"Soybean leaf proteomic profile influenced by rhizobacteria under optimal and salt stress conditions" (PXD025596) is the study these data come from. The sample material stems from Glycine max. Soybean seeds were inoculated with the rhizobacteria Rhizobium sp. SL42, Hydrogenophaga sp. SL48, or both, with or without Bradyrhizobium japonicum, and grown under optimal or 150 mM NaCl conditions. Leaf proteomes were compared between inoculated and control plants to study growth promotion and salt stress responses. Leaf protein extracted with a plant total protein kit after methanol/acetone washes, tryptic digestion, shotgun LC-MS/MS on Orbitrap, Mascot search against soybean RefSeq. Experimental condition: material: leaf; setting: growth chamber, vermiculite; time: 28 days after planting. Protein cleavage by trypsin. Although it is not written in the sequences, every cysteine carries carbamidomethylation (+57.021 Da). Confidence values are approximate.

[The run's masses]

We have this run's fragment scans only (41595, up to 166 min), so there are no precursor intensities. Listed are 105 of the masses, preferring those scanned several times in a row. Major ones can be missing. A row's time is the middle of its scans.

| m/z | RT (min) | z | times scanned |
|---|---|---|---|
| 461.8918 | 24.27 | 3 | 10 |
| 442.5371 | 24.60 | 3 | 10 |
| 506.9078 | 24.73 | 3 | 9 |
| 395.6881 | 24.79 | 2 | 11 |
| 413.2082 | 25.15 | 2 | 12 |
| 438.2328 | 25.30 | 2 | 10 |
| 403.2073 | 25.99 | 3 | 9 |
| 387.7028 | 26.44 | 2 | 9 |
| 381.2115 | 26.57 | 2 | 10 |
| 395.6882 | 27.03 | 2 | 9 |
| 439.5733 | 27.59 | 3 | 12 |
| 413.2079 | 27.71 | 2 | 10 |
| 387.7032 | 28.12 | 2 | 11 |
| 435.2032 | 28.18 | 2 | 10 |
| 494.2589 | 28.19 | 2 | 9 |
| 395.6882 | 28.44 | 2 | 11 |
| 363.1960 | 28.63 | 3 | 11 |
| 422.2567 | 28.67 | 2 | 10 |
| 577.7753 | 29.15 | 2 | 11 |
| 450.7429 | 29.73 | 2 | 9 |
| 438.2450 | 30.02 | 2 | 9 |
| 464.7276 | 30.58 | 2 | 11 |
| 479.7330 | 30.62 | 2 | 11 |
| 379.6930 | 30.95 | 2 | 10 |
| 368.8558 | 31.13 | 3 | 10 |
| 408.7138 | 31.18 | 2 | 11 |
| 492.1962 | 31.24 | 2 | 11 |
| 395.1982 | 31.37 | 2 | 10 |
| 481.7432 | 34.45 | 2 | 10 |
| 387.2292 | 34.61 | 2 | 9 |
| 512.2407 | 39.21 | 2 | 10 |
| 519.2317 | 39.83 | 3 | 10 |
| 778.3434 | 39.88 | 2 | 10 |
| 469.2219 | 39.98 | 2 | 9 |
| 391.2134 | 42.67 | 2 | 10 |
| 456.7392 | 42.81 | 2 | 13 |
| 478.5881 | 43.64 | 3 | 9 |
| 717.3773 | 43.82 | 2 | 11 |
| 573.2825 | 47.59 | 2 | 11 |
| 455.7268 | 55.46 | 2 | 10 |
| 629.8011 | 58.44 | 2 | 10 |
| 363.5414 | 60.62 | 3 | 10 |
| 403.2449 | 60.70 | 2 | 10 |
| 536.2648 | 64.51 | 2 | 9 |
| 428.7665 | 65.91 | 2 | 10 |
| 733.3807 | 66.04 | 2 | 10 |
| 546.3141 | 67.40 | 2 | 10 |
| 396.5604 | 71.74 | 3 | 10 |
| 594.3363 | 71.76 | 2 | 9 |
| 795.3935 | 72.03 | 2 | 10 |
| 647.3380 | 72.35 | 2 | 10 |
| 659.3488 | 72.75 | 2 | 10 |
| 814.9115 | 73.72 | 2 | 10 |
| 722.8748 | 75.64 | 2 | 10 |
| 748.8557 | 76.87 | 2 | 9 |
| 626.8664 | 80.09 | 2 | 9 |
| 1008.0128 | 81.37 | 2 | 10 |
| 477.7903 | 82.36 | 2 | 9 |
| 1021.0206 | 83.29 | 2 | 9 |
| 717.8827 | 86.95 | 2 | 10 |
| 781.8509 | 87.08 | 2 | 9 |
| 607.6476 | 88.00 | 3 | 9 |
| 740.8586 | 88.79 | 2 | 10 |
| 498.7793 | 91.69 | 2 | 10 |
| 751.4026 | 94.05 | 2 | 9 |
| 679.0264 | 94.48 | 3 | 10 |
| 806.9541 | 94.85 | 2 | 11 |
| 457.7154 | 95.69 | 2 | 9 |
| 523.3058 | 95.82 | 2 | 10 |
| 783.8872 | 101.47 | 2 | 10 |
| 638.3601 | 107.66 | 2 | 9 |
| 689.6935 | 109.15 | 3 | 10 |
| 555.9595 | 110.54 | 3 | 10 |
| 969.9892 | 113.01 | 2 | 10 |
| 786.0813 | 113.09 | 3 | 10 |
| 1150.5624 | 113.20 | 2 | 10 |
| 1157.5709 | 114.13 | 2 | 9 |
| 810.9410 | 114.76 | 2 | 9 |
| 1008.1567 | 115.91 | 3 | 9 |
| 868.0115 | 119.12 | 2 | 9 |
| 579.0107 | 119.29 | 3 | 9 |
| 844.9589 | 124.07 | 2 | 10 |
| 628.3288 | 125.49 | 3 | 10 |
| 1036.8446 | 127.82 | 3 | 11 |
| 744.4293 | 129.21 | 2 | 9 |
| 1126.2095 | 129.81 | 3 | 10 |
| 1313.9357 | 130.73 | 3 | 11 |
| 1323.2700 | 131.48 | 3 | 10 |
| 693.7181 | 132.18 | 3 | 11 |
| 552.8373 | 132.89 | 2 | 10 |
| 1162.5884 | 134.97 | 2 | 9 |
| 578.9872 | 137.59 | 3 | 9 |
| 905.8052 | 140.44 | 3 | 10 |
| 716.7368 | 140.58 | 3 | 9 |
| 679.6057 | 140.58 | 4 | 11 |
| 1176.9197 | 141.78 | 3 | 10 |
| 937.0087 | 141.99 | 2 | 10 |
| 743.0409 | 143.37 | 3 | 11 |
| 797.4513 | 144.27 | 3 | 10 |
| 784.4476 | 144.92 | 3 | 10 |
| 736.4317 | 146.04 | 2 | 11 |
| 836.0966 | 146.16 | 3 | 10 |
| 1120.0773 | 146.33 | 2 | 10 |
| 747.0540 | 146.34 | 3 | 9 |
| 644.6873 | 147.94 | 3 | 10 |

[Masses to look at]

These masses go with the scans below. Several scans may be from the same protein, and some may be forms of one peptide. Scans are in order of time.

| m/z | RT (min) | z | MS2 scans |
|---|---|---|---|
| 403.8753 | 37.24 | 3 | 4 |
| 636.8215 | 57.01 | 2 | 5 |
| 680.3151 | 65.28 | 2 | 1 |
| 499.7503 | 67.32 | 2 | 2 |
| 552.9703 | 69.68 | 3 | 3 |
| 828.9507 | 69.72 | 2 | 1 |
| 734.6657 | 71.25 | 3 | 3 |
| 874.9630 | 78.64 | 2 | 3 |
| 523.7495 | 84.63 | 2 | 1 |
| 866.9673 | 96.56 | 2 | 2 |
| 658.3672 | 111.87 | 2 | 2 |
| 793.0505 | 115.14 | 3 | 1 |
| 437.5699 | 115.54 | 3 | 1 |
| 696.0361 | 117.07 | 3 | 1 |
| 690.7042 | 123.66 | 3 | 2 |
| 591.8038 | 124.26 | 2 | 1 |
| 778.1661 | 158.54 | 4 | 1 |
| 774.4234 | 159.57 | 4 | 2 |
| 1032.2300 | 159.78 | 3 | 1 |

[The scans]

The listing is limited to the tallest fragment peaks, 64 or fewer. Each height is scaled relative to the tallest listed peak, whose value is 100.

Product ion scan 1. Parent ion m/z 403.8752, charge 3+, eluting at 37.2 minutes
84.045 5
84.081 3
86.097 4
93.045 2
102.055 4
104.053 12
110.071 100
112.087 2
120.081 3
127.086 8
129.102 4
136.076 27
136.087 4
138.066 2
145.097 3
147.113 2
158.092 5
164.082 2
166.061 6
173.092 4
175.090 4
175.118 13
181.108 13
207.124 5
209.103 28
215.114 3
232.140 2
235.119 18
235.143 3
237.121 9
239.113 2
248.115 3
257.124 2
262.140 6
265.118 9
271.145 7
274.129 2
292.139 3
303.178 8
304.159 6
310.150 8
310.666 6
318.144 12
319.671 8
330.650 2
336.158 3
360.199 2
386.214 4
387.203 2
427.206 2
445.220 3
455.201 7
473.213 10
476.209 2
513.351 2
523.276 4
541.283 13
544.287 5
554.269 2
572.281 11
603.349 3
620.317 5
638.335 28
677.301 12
Candidate: HATYVPHTAGR, probability 0.99
Source protein: Small ribosomal subunit protein uS7 domain-containing protein (LOC100803239, I1JFW6)
Annotation:
175.118: y1
232.140: y2
303.178: y3
541.283: y5
271.145: y5^2+
638.335: y6
319.671: y6^2+
209.103: b2
310.150: b3
473.213: b4
572.281: b5
158.092: y1-17
215.114: y2-17
386.214: y4-18
523.276: y5-18
262.140: y5-18^2+
310.666: y6-18^2+
360.199: y7-18^2+
292.139: b3-18
455.201: b4-18
554.269: b5-18
445.220: b8-18^2+
181.108: a2
544.287: a5
145.097: AT-28 internal
173.092: AT internal
207.124: PH-28 internal
235.119: PH internal
237.121: TY-28 internal
239.113: HT internal
265.118: TY internal
110.071: imm. H
112.087: imm. R-17
136.076: imm. Y

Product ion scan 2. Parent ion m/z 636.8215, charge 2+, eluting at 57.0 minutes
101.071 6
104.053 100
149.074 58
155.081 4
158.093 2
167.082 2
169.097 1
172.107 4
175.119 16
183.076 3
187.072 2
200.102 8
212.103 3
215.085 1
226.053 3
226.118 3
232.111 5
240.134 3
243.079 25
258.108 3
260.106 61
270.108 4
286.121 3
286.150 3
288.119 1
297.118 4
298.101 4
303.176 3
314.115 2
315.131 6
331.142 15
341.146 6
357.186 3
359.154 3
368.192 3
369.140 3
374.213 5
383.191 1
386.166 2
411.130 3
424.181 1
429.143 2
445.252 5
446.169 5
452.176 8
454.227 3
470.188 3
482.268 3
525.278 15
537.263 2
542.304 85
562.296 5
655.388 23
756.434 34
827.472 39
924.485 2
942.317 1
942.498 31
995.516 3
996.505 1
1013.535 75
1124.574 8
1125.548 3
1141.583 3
Candidate: MQADATLPAAQR, probability 0.99
Source protein: Uncharacterized protein (LOC100807439, I1KSD7)
Annotation:
175.119: y1
303.176: y2
374.213: y3
445.252: y4
542.304: y5
655.388: y6
756.434: y7
827.472: y8
942.498: y9
1013.535: y10
260.106: b2
331.142: b3
446.169: b4
158.093: y1-17
286.150: y2-17
357.186: y3-17
525.278: y5-17
924.485: y9-18
995.516: y10-18
996.505: y10-17
1124.574: y11-17
562.296: y11-18^2+
243.079: b2-17
314.115: b3-17
429.143: b4-17
232.111: a2
169.097: PA internal
172.107: QA-28 internal
187.072: AD internal
200.102: QA internal
240.134: PAA internal
258.108: ADA internal
270.108: DAT-18 internal
288.119: DAT internal
315.131: QAD internal
359.154: ADAT internal
368.192: PAAQ internal
386.166: QADA internal
101.071: imm. Q
104.053: imm. M

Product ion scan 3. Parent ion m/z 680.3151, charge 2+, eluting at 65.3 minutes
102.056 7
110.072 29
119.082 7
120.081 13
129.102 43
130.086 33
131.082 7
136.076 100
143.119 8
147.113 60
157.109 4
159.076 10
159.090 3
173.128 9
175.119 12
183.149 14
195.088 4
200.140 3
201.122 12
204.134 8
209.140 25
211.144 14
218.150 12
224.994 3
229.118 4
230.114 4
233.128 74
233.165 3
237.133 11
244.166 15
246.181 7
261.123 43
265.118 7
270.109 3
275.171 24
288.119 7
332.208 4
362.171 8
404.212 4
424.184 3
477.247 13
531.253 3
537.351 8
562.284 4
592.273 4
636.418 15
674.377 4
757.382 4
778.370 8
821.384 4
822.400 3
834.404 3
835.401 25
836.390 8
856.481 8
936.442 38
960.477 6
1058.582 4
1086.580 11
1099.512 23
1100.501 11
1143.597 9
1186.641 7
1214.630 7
Candidate: YPYTGSVDCAVK, probability 0.99
Source protein: Uncharacterized protein (LOC100807439, I1KSD7)
Annotation:
147.113: y1
246.181: y2
477.247: y4
592.273: y5
778.370: y7
835.401: y8
936.442: y9
1099.512: y10
261.123: b2
424.184: b3
129.102: y1-18
130.086: y1-17
233.128: a2
131.082: TG-28 internal
159.076: TG internal
265.118: YT internal
362.171: PYT internal
136.076: imm. Y

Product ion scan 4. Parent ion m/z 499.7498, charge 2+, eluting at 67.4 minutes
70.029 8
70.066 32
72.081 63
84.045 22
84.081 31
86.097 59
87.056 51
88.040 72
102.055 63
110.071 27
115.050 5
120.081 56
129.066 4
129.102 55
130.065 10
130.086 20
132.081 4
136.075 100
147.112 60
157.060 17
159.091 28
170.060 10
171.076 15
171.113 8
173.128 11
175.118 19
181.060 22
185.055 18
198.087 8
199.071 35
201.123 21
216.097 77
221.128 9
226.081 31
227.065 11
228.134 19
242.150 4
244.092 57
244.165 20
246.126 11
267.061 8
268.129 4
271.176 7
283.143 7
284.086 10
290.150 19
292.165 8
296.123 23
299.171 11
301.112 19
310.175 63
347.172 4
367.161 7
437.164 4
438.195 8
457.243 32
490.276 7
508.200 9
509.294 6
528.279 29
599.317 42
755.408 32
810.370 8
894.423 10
Candidate: NEGVAAFYK, probability 0.99
Source protein: Uncharacterized protein (LOC100807439, I1KSD7)
Annotation:
147.112: y1
310.175: y2
457.243: y3
528.279: y4
599.317: y5
755.408: y7
244.092: b2
301.112: b3
129.102: y1-18
130.086: y1-17
292.165: y2-18
226.081: b2-18
227.065: b2-17
284.086: b3-17
87.056: a1
216.097: a2
171.113: VA internal
228.134: GVA internal
242.150: VAA internal
290.150: AAF internal
299.171: GVAA internal
72.081: imm. V
84.045: imm. E-18
84.081: imm. K-17
102.055: imm. E
120.081: imm. F
136.075: imm. Y

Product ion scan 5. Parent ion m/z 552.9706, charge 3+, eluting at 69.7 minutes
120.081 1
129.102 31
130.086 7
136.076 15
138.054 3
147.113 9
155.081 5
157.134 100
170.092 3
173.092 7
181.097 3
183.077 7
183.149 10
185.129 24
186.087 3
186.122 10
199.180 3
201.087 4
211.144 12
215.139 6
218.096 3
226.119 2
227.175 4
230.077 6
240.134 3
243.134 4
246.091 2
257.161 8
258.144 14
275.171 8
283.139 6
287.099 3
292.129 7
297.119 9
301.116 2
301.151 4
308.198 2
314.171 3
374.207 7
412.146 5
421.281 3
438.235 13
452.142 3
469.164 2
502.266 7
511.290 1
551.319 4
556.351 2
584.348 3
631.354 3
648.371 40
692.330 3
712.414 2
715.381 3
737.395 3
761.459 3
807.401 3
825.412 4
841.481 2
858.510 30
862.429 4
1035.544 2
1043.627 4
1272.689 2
Candidate: AIEANDGKPLPLYQK, probability 0.99
Source protein: Uncharacterized protein (LOC100807439, I1KSD7)
Annotation:
147.113: y1
275.171: y2
438.235: y3
551.319: y4
648.371: y5
761.459: y6
858.510: y7
1043.627: y9
1272.689: y11
185.129: b2
314.171: b3
129.102: y1-18
130.086: y1-17
257.161: y2-18
258.144: y2-17
841.481: y7-17
157.134: a2
173.092: EA-28 internal
183.077: EA-18 internal
183.149: PL-28 internal
186.087: AN internal
186.122: GK internal
201.087: EA internal
211.144: PL internal
215.139: IE-28 internal
230.077: ND internal
243.134: IE internal
287.099: NDG internal
292.129: YQ internal
301.116: AND internal
301.151: DGK internal
308.198: PLP internal
374.207: PLY internal
421.281: PLPL internal
502.266: PLYQ internal
584.348: PLPLY internal
136.076: imm. Y

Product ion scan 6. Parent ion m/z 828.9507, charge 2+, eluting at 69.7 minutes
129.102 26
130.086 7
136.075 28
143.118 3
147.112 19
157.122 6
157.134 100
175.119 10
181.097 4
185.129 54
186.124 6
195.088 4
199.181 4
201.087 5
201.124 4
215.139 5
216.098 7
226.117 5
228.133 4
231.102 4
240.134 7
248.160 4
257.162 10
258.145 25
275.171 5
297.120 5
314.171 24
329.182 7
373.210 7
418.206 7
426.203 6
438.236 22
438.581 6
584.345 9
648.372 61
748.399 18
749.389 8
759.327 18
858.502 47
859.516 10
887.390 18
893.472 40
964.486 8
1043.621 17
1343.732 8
The same neutral mass as scan 5, at another charge and at about the same time. Recurring here: scan 5's b2, b3, y1, y2, y3, y5, y7 and y9.
Candidate: AIEANDGKPLPLYQK, probability 0.99
Source protein: Uncharacterized protein (LOC100807439, I1KSD7)
Annotation:
147.112: y1
275.171: y2
438.236: y3
648.372: y5
858.502: y7
1043.621: y9
1343.732: y12
185.129: b2
314.171: b3
129.102: y1-18
130.086: y1-17
257.162: y2-18
258.145: y2-17
157.134: a2
186.124: GK internal
201.087: EA internal
584.345: PLPLY internal
136.075: imm. Y

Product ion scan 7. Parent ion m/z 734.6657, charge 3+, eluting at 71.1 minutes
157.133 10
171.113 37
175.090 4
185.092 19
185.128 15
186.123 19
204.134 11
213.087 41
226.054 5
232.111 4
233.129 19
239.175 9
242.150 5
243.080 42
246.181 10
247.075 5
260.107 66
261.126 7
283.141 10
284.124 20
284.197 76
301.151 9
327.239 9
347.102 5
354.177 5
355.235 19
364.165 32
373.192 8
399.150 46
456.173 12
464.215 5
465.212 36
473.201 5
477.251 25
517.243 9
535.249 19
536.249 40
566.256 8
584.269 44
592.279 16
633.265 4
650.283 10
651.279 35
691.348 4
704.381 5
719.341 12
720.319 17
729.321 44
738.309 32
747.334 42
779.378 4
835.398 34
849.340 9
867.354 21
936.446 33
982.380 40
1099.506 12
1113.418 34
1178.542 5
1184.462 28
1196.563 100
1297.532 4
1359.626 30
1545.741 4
Compared with scan 3, this peptide measures about 842.36 Da heavier. The peaks in common include that scan's y2, y4, y5, y8, y9 and y10.
Candidate: MQPDADGKYPYTGSVDCAVK, probability 0.99
Source protein: Uncharacterized protein (LOC100807439, I1KSD7)
Annotation:
246.181: y2
477.251: y4
592.279: y5
691.348: y6
835.398: y8
936.446: y9
1099.506: y10
1196.563: y11
1359.626: y12
260.107: b2
1178.542: y11-18
243.080: b2-17
232.111: a2
284.124: PDA internal
301.151: DGK internal
347.102: DCA internal
399.150: PDAD internal
456.173: PDADG internal
464.215: DGKY internal
584.269: PDADGK internal
Probable co-eluting peptide: GILAMDESNATCGK (2+), giving b2 171.113, y2 204.134, b3 284.197, b4 355.235, y3 364.165, y4 465.212, y5 536.249

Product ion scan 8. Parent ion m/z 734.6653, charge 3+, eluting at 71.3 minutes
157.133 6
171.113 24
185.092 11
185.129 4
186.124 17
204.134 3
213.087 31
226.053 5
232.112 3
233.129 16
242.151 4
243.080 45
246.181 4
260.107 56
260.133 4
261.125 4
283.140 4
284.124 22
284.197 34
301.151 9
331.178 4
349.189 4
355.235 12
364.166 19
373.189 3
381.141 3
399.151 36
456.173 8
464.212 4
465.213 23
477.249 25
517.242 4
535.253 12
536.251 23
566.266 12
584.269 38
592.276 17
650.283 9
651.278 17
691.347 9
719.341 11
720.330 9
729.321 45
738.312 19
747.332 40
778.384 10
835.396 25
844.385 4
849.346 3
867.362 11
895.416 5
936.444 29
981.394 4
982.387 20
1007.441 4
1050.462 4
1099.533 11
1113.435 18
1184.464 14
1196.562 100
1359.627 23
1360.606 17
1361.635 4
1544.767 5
The same precursor as scan 7 and at about the same time. Recurring here: that scan's y2, y4, y5, y6, y8, y9, y11 and y12.
Candidate: MQPDADGKYPYTGSVDCAVK, probability 0.99
Source protein: Uncharacterized protein (LOC100807439, I1KSD7)
Annotation:
246.181: y2
477.249: y4
592.276: y5
691.347: y6
778.384: y7
835.396: y8
936.444: y9
1196.562: y11
1359.627: y12
260.107: b2
243.080: b2-17
747.332: b14-18^2+
232.112: a2
284.124: PDA internal
301.151: DGK internal
349.189: GKY internal
399.151: PDAD internal
456.173: PDADG internal
464.212: DGKY internal
584.269: PDADGK internal

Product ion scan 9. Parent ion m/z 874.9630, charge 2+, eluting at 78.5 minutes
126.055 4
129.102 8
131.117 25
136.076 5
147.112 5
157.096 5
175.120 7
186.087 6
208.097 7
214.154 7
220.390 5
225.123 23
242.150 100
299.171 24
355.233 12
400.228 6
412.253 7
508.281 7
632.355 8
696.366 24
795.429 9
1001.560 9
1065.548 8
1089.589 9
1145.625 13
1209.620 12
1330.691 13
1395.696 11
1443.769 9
Candidate: IQLGQGSAAQVTSTM[+15.9949]LK, probability 0.99
Source protein: Uncharacterized protein (LOC100807439, I1KSD7)
Annotation:
147.112: y1
508.281: y4
696.366: y6
795.429: y7
1065.548: y10
1209.620: y12
242.150: b2
355.233: b3
412.253: b4
129.102: y1-18
1001.560: y10-64
1330.691: y14-64
1443.769: y15-64
225.123: b2-17
214.154: a2
186.087: GQ internal
299.171: QLG internal

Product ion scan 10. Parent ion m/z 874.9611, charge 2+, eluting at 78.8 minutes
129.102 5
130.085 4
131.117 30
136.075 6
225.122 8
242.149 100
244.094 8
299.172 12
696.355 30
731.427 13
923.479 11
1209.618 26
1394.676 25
The same precursor as scan 9 and at about the same time. Recurring here: that scan's b2, y6 and y12.
Candidate: IQLGQGSAAQVTSTM[+15.9949]LK, probability 0.90
Source protein: Uncharacterized protein (LOC100807439, I1KSD7)
Annotation:
696.355: y6
923.479: y8
1209.618: y12
1394.676: y14
242.149: b2
129.102: y1-18
130.085: y1-17
731.427: y7-64
225.122: b2-17
299.172: QLG internal

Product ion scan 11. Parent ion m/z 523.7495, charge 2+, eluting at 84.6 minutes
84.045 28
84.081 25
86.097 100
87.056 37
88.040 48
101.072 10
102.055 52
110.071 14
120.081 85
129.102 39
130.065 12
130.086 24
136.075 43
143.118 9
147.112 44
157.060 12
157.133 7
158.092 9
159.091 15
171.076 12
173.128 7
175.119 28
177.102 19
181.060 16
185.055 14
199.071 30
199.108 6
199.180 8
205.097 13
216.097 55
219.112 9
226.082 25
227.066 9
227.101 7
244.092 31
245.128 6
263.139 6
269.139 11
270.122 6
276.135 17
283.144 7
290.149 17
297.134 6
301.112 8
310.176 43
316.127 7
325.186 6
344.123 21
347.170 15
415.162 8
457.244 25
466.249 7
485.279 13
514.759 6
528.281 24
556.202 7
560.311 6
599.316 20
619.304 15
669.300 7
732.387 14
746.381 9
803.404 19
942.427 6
Candidate: NEGFAAFYK, probability 0.99
Source protein: a variant or close relative of Uncharacterized protein (LOC100807439, I1KSD7)
Annotation:
147.112: y1
310.176: y2
457.244: y3
528.281: y4
599.316: y5
746.381: y6
803.404: y7
244.092: b2
301.112: b3
129.102: y1-18
130.086: y1-17
226.082: b2-18
227.066: b2-17
87.056: a1
216.097: a2
276.135: GFA internal
290.149: FAA internal
347.170: GFAA internal
84.045: imm. E-18
84.081: imm. K-17
102.055: imm. E
120.081: imm. F
136.075: imm. Y

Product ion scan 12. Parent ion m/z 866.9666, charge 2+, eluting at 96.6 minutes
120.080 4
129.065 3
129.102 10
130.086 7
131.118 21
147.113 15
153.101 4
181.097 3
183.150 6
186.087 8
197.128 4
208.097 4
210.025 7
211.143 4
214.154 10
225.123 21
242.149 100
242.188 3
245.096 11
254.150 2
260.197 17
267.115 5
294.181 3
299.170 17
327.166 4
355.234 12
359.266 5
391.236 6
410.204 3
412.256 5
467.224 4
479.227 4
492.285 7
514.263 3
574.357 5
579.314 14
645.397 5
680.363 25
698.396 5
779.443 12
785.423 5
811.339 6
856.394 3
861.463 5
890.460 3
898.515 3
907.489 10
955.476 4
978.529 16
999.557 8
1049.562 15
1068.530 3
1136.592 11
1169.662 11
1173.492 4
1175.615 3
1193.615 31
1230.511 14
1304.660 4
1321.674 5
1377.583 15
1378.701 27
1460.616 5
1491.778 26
Relative to scan 10, the neutral mass is about 15.99 Da lighter. Recurring here: that scan's b2. Shifted by that mass: that scan's y6 to 680.363, y8 to 907.489, y12 to 1193.615, y14 to 1378.701.
Candidate: IQLGQGSAAQVTSTMLK, probability 0.99
Source protein: Uncharacterized protein (LOC100807439, I1KSD7)
Annotation:
147.113: y1
260.197: y2
391.236: y3
492.285: y4
579.314: y5
680.363: y6
907.489: y8
978.529: y9
1049.562: y10
1136.592: y11
1193.615: y12
1321.674: y13
1378.701: y14
1491.778: y15
242.149: b2
355.234: b3
412.256: b4
129.102: y1-18
130.086: y1-17
242.188: y2-18
890.460: y8-17
1175.615: y12-18
1304.660: y13-17
225.123: b2-17
214.154: a2
186.087: GQ internal
299.170: QLG internal

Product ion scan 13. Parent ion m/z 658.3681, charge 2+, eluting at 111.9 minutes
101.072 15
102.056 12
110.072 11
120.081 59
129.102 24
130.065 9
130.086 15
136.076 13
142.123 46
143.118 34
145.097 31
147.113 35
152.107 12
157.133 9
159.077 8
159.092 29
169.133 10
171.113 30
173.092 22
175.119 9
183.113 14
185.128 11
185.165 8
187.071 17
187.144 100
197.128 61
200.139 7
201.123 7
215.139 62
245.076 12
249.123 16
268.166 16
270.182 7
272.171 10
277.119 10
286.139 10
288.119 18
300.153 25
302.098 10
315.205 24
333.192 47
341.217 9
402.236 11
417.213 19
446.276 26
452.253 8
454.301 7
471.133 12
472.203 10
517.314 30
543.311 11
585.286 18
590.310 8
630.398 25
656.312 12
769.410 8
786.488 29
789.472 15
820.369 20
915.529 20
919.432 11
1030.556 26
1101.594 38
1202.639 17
Candidate: ITADEGVLALWK, probability 0.99
Source protein: Uncharacterized protein (LOC100807439, I1KSD7)
Annotation:
147.113: y1
333.192: y2
446.276: y3
517.314: y4
630.398: y5
786.488: y7
915.529: y8
1030.556: y9
1101.594: y10
1202.639: y11
215.139: b2
129.102: y1-18
130.086: y1-17
197.128: b2-18
268.166: b3-18
187.144: a2
145.097: TA-28 internal
157.133: LA-28 internal
159.077: AD-28 internal
173.092: TA internal
185.128: LA internal
187.071: AD internal
245.076: DE internal
270.182: GVL internal
286.139: EGV internal
288.119: TAD internal
302.098: DEG internal
341.217: GVLA internal
102.056: imm. E
159.092: imm. W

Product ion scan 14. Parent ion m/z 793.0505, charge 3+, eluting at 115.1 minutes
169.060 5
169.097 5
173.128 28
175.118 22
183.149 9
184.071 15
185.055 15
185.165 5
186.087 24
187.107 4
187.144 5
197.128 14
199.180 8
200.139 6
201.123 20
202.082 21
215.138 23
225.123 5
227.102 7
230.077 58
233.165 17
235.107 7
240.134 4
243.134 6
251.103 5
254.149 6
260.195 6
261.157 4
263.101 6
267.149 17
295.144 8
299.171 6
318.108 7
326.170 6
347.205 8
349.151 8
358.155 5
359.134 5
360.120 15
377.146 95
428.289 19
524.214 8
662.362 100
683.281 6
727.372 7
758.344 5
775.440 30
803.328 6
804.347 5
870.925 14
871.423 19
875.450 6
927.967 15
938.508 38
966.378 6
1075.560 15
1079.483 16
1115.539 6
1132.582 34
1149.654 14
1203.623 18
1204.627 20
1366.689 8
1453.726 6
Candidate: NDFFITGESYAGHYIPAFATR, probability 0.90
Source protein: Carboxypeptidase (LOC100792645, K7LIK2)
Annotation:
175.118: y1
347.205: y3
662.362: y6
775.440: y7
938.508: y8
1075.560: y9
1132.582: y10
1203.623: y11
1366.689: y12
1453.726: y13
727.372: y13^2+
870.925: y16^2+
230.077: b2
377.146: b3
524.214: b4
359.134: b3-18
360.120: b3-17
202.082: a2
349.151: a3
169.097: PA internal
187.144: IT-28 internal
197.128: IT-18 internal
215.138: IT internal
235.107: YA internal
251.103: SY internal
263.101: DF internal
267.149: FF-28 internal
295.144: FF internal
871.423: y16^2+ iso1
1204.627: y11 iso1

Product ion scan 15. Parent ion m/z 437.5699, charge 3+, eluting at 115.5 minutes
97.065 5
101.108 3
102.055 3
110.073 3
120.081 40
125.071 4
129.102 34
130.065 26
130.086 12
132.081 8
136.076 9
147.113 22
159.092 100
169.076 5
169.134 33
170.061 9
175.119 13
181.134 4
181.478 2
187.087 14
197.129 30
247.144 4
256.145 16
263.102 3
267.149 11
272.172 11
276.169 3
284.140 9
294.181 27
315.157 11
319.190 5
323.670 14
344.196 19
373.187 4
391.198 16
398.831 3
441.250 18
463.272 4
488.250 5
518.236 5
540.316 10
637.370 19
Candidate: KFDPWPVFFK, probability 0.99
Source protein: a variant or close relative of Uncharacterized protein (LOC100784597, I1M4S7)
Annotation:
147.113: y1
294.181: y2
441.250: y3
540.316: y4
637.370: y5
319.190: y5^2+
276.169: b2
391.198: b3
488.250: b4
129.102: y1-18
130.086: y1-17
373.187: b3-18
101.108: a1
169.134: PV-28 internal
197.129: PV internal
247.144: VF internal
256.145: PW-28 internal
263.102: FD internal
284.140: PW internal
344.196: PVF internal
120.081: imm. F
159.092: imm. W

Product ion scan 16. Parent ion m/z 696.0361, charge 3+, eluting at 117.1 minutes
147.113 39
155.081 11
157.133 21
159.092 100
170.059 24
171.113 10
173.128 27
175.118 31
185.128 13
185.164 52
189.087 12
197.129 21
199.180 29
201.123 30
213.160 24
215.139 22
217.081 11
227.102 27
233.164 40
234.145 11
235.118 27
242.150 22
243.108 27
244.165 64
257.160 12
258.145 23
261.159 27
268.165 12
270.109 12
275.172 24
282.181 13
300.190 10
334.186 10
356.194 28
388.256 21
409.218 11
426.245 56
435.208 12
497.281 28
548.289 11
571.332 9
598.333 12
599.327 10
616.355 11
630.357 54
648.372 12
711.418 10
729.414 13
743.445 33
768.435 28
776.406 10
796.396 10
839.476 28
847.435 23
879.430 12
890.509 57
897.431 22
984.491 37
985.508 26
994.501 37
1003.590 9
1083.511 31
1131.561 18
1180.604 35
Candidate: IAPHVM[+15.9949]MTWIFLNQIQK, probability 0.60; IAPHVMM[+15.9949]TWIFLNQIQK, probability 0.40
Source protein: Uncharacterized protein (LOC100807439, I1KSD7)
Annotation, taking the likeliest candidate:
147.113: y1
275.172: y2
388.256: y3
630.357: y5
743.445: y6
890.509: y7
1003.590: y8
185.128: b2
282.181: b3
897.431: b8
1083.511: b9
257.160: y2-18
258.145: y2-17
879.430: b8-18
157.133: a2
334.186: PHV internal
356.194: LNQ internal
548.289: TWIF internal
159.092: imm. W
Probable co-eluting peptide: DSGTEKPVVAFIAGLTAPPGR (3+), giving y1 175.118, y4 426.245, y5 497.281, y6 598.333, y7 711.418, y8 768.435, y9 839.476, b11 1131.561

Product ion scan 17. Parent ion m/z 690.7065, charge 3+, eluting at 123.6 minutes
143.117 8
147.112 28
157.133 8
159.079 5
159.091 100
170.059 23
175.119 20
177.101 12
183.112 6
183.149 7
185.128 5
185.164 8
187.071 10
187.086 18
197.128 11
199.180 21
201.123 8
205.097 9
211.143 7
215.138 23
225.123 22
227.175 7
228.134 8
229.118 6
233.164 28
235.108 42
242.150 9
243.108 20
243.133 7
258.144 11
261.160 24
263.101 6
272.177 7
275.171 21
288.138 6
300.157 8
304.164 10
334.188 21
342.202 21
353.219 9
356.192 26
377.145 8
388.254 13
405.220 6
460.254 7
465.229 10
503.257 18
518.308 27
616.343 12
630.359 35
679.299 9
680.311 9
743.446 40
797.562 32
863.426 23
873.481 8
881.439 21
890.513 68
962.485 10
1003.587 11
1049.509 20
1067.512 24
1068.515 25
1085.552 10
Candidate: IAPHVMMTWIFLNQIQK, probability 0.99
Source protein: Uncharacterized protein (LOC100807439, I1KSD7)
Annotation:
147.112: y1
275.171: y2
388.254: y3
630.359: y5
743.446: y6
890.513: y7
1003.587: y8
185.128: b2
518.308: b5
881.439: b8
1067.512: b9
962.485: b16^2+
258.144: y2-17
873.481: y7-17
863.426: b8-18
1049.509: b9-18
157.133: a2
228.134: LN internal
233.164: IF-28 internal
242.150: QI internal
243.108: NQ internal
261.160: IF internal
334.188: PHV internal
356.192: LNQ internal
405.220: APHV internal
465.229: PHVM internal
503.257: FLNQ internal
159.091: imm. W
1068.515: b9 iso1

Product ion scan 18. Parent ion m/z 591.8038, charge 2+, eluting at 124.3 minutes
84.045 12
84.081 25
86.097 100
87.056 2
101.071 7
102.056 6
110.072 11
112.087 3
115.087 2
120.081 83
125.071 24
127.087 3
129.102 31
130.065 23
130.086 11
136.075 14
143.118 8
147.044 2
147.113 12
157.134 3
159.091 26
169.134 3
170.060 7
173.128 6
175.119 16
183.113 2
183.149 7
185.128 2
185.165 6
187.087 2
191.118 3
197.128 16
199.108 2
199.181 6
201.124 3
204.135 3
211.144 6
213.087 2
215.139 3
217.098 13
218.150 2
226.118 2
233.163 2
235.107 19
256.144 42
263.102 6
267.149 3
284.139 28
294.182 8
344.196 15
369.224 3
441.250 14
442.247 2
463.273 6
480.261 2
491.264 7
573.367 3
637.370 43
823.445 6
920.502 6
Compared with scan 15, the neutral mass is about 128.09 Da lighter. Recurring here: that scan's y1, y2, y3 and y5. Moved by the same mass: that scan's b3 to 263.102 (b2 here).
Candidate: FDPWPVFFK, probability 0.99
Source protein: Uncharacterized protein (LOC100784597, I1M4S7)
Annotation:
147.113: y1
294.182: y2
441.250: y3
637.370: y5
823.445: y6
920.502: y7
263.102: b2
129.102: y1-18
130.086: y1-17
235.107: a2
344.196: PVF internal
480.261: PWPV internal
491.264: PVFF internal
84.081: imm. K-17
120.081: imm. F
159.091: imm. W

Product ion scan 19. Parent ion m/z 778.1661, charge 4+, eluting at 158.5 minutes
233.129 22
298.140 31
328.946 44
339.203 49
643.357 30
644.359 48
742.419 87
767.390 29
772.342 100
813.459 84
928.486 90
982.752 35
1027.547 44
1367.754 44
Candidate: HAM[+15.9949]EIIHLLTDQNPIQVIVDAVINSGPR, probability 0.60
Source protein: a variant or close relative of Small ribosomal subunit protein uS7 domain-containing protein (LOC100803239, I1JFW6), if the peptide is right
Annotation:
643.357: y6
742.419: y7
813.459: y8
928.486: y9
1027.547: y10
1367.754: y13
339.203: PIQ internal

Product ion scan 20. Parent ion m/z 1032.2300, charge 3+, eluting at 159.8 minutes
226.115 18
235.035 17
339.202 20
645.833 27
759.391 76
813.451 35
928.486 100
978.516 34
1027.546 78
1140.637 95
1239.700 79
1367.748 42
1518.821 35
Candidate: HAM[+15.9949]EIIHLLTDLNPIQVIVDAVINSGPR, probability 0.90
Source protein: Small ribosomal subunit protein uS7 domain-containing protein (LOC100803239, I1JFW6)
Annotation:
813.451: y8
928.486: y9
1027.546: y10
1140.637: y11
1239.700: y12
1367.748: y13
645.833: b11^2+
759.391: b13^2+
339.202: PIQ internal

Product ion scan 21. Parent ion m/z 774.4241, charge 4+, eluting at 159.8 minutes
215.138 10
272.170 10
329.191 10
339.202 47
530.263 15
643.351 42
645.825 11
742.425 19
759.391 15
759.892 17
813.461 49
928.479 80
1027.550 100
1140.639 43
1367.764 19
The same neutral mass as scan 20, in a different charge state and at about the same time. The peaks in common include scan 20's b11^2+, b13^2+, y8, y9, y10, y11 and y13.
Candidate: HAM[+15.9949]EIIHLLTDLNPIQVIVDAVINSGPR, probability 0.90
Source protein: Small ribosomal subunit protein uS7 domain-containing protein (LOC100803239, I1JFW6)
Annotation:
272.170: y2
329.191: y3
530.263: y5
643.351: y6
742.425: y7
813.461: y8
928.479: y9
1027.550: y10
1140.639: y11
1367.764: y13
645.825: b11^2+
759.391: b13^2+
215.138: LT internal
339.202: PIQ internal
759.892: b13^2+ iso1

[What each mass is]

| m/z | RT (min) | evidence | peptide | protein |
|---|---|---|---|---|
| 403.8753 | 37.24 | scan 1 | HATYVPHTAGR | Small ribosomal subunit protein uS7 domain-containing protein (I1JFW6) |
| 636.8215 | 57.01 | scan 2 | MQADATLPAAQR | Uncharacterized protein (I1KSD7) |
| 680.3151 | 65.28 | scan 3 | YPYTGSVDCAVK | Uncharacterized protein (I1KSD7) |
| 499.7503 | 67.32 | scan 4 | NEGVAAFYK | Uncharacterized protein (I1KSD7) |
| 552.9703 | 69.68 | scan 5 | AIEANDGKPLPLYQK | Uncharacterized protein (I1KSD7) |
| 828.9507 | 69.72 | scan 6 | AIEANDGKPLPLYQK | Uncharacterized protein (I1KSD7) |
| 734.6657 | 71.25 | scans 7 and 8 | MQPDADGKYPYTGSVDCAVK | Uncharacterized protein (I1KSD7) |
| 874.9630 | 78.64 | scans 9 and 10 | IQLGQGSAAQVTSTM[+15.9949]LK | Uncharacterized protein (I1KSD7) |
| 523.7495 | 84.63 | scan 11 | NEGFAAFYK | a variant or close relative of Uncharacterized protein (I1KSD7) |
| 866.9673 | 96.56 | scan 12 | IQLGQGSAAQVTSTMLK | Uncharacterized protein (I1KSD7) |
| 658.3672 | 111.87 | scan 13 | ITADEGVLALWK | Uncharacterized protein (I1KSD7) |
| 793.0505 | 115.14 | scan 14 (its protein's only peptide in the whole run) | NDFFITGESYAGHYIPAFATR | Carboxypeptidase (K7LIK2) (rests on one peptide) |
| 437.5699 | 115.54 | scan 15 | KFDPWPVFFK | a variant or close relative of Uncharacterized protein (I1M4S7) |
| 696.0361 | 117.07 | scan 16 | IAPHVM[+15.9949]MTWIFLNQIQK (site uncertain) | Uncharacterized protein (I1KSD7) |
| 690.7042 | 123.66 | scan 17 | IAPHVMMTWIFLNQIQK | Uncharacterized protein (I1KSD7) |
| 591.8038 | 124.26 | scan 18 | FDPWPVFFK | Uncharacterized protein (I1M4S7) |
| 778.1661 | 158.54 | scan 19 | HAM[+15.9949]EIIHLLTDQNPIQVIVDAVINSGPR (uncertain) | a variant or close relative of Small ribosomal subunit protein uS7 domain-containing protein (I1JFW6), if the peptide is right |
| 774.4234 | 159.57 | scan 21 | HAM[+15.9949]EIIHLLTDLNPIQVIVDAVINSGPR | Small ribosomal subunit protein uS7 domain-containing protein (I1JFW6) |
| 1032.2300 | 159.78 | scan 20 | HAM[+15.9949]EIIHLLTDLNPIQVIVDAVINSGPR | Small ribosomal subunit protein uS7 domain-containing protein (I1JFW6) |

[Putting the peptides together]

- Scans 1, 20 and 21: 2 peptides of Small ribosomal subunit protein uS7 domain-containing protein (LOC100803239, I1JFW6). These scans cover residues 45-55 and 95-122 of its 204 residues. Scan 19 may belong here too.
- Scans 2, 3, 4, 5, 6, 7, 8, 9, 10, 11, 12, 13, 16 and 17: 9 peptides of Uncharacterized protein (LOC100807439, I1KSD7) or of its close relatives.
- Scans 15 and 18: 2 peptides of Uncharacterized protein (LOC100784597, I1M4S7) or of its close relatives.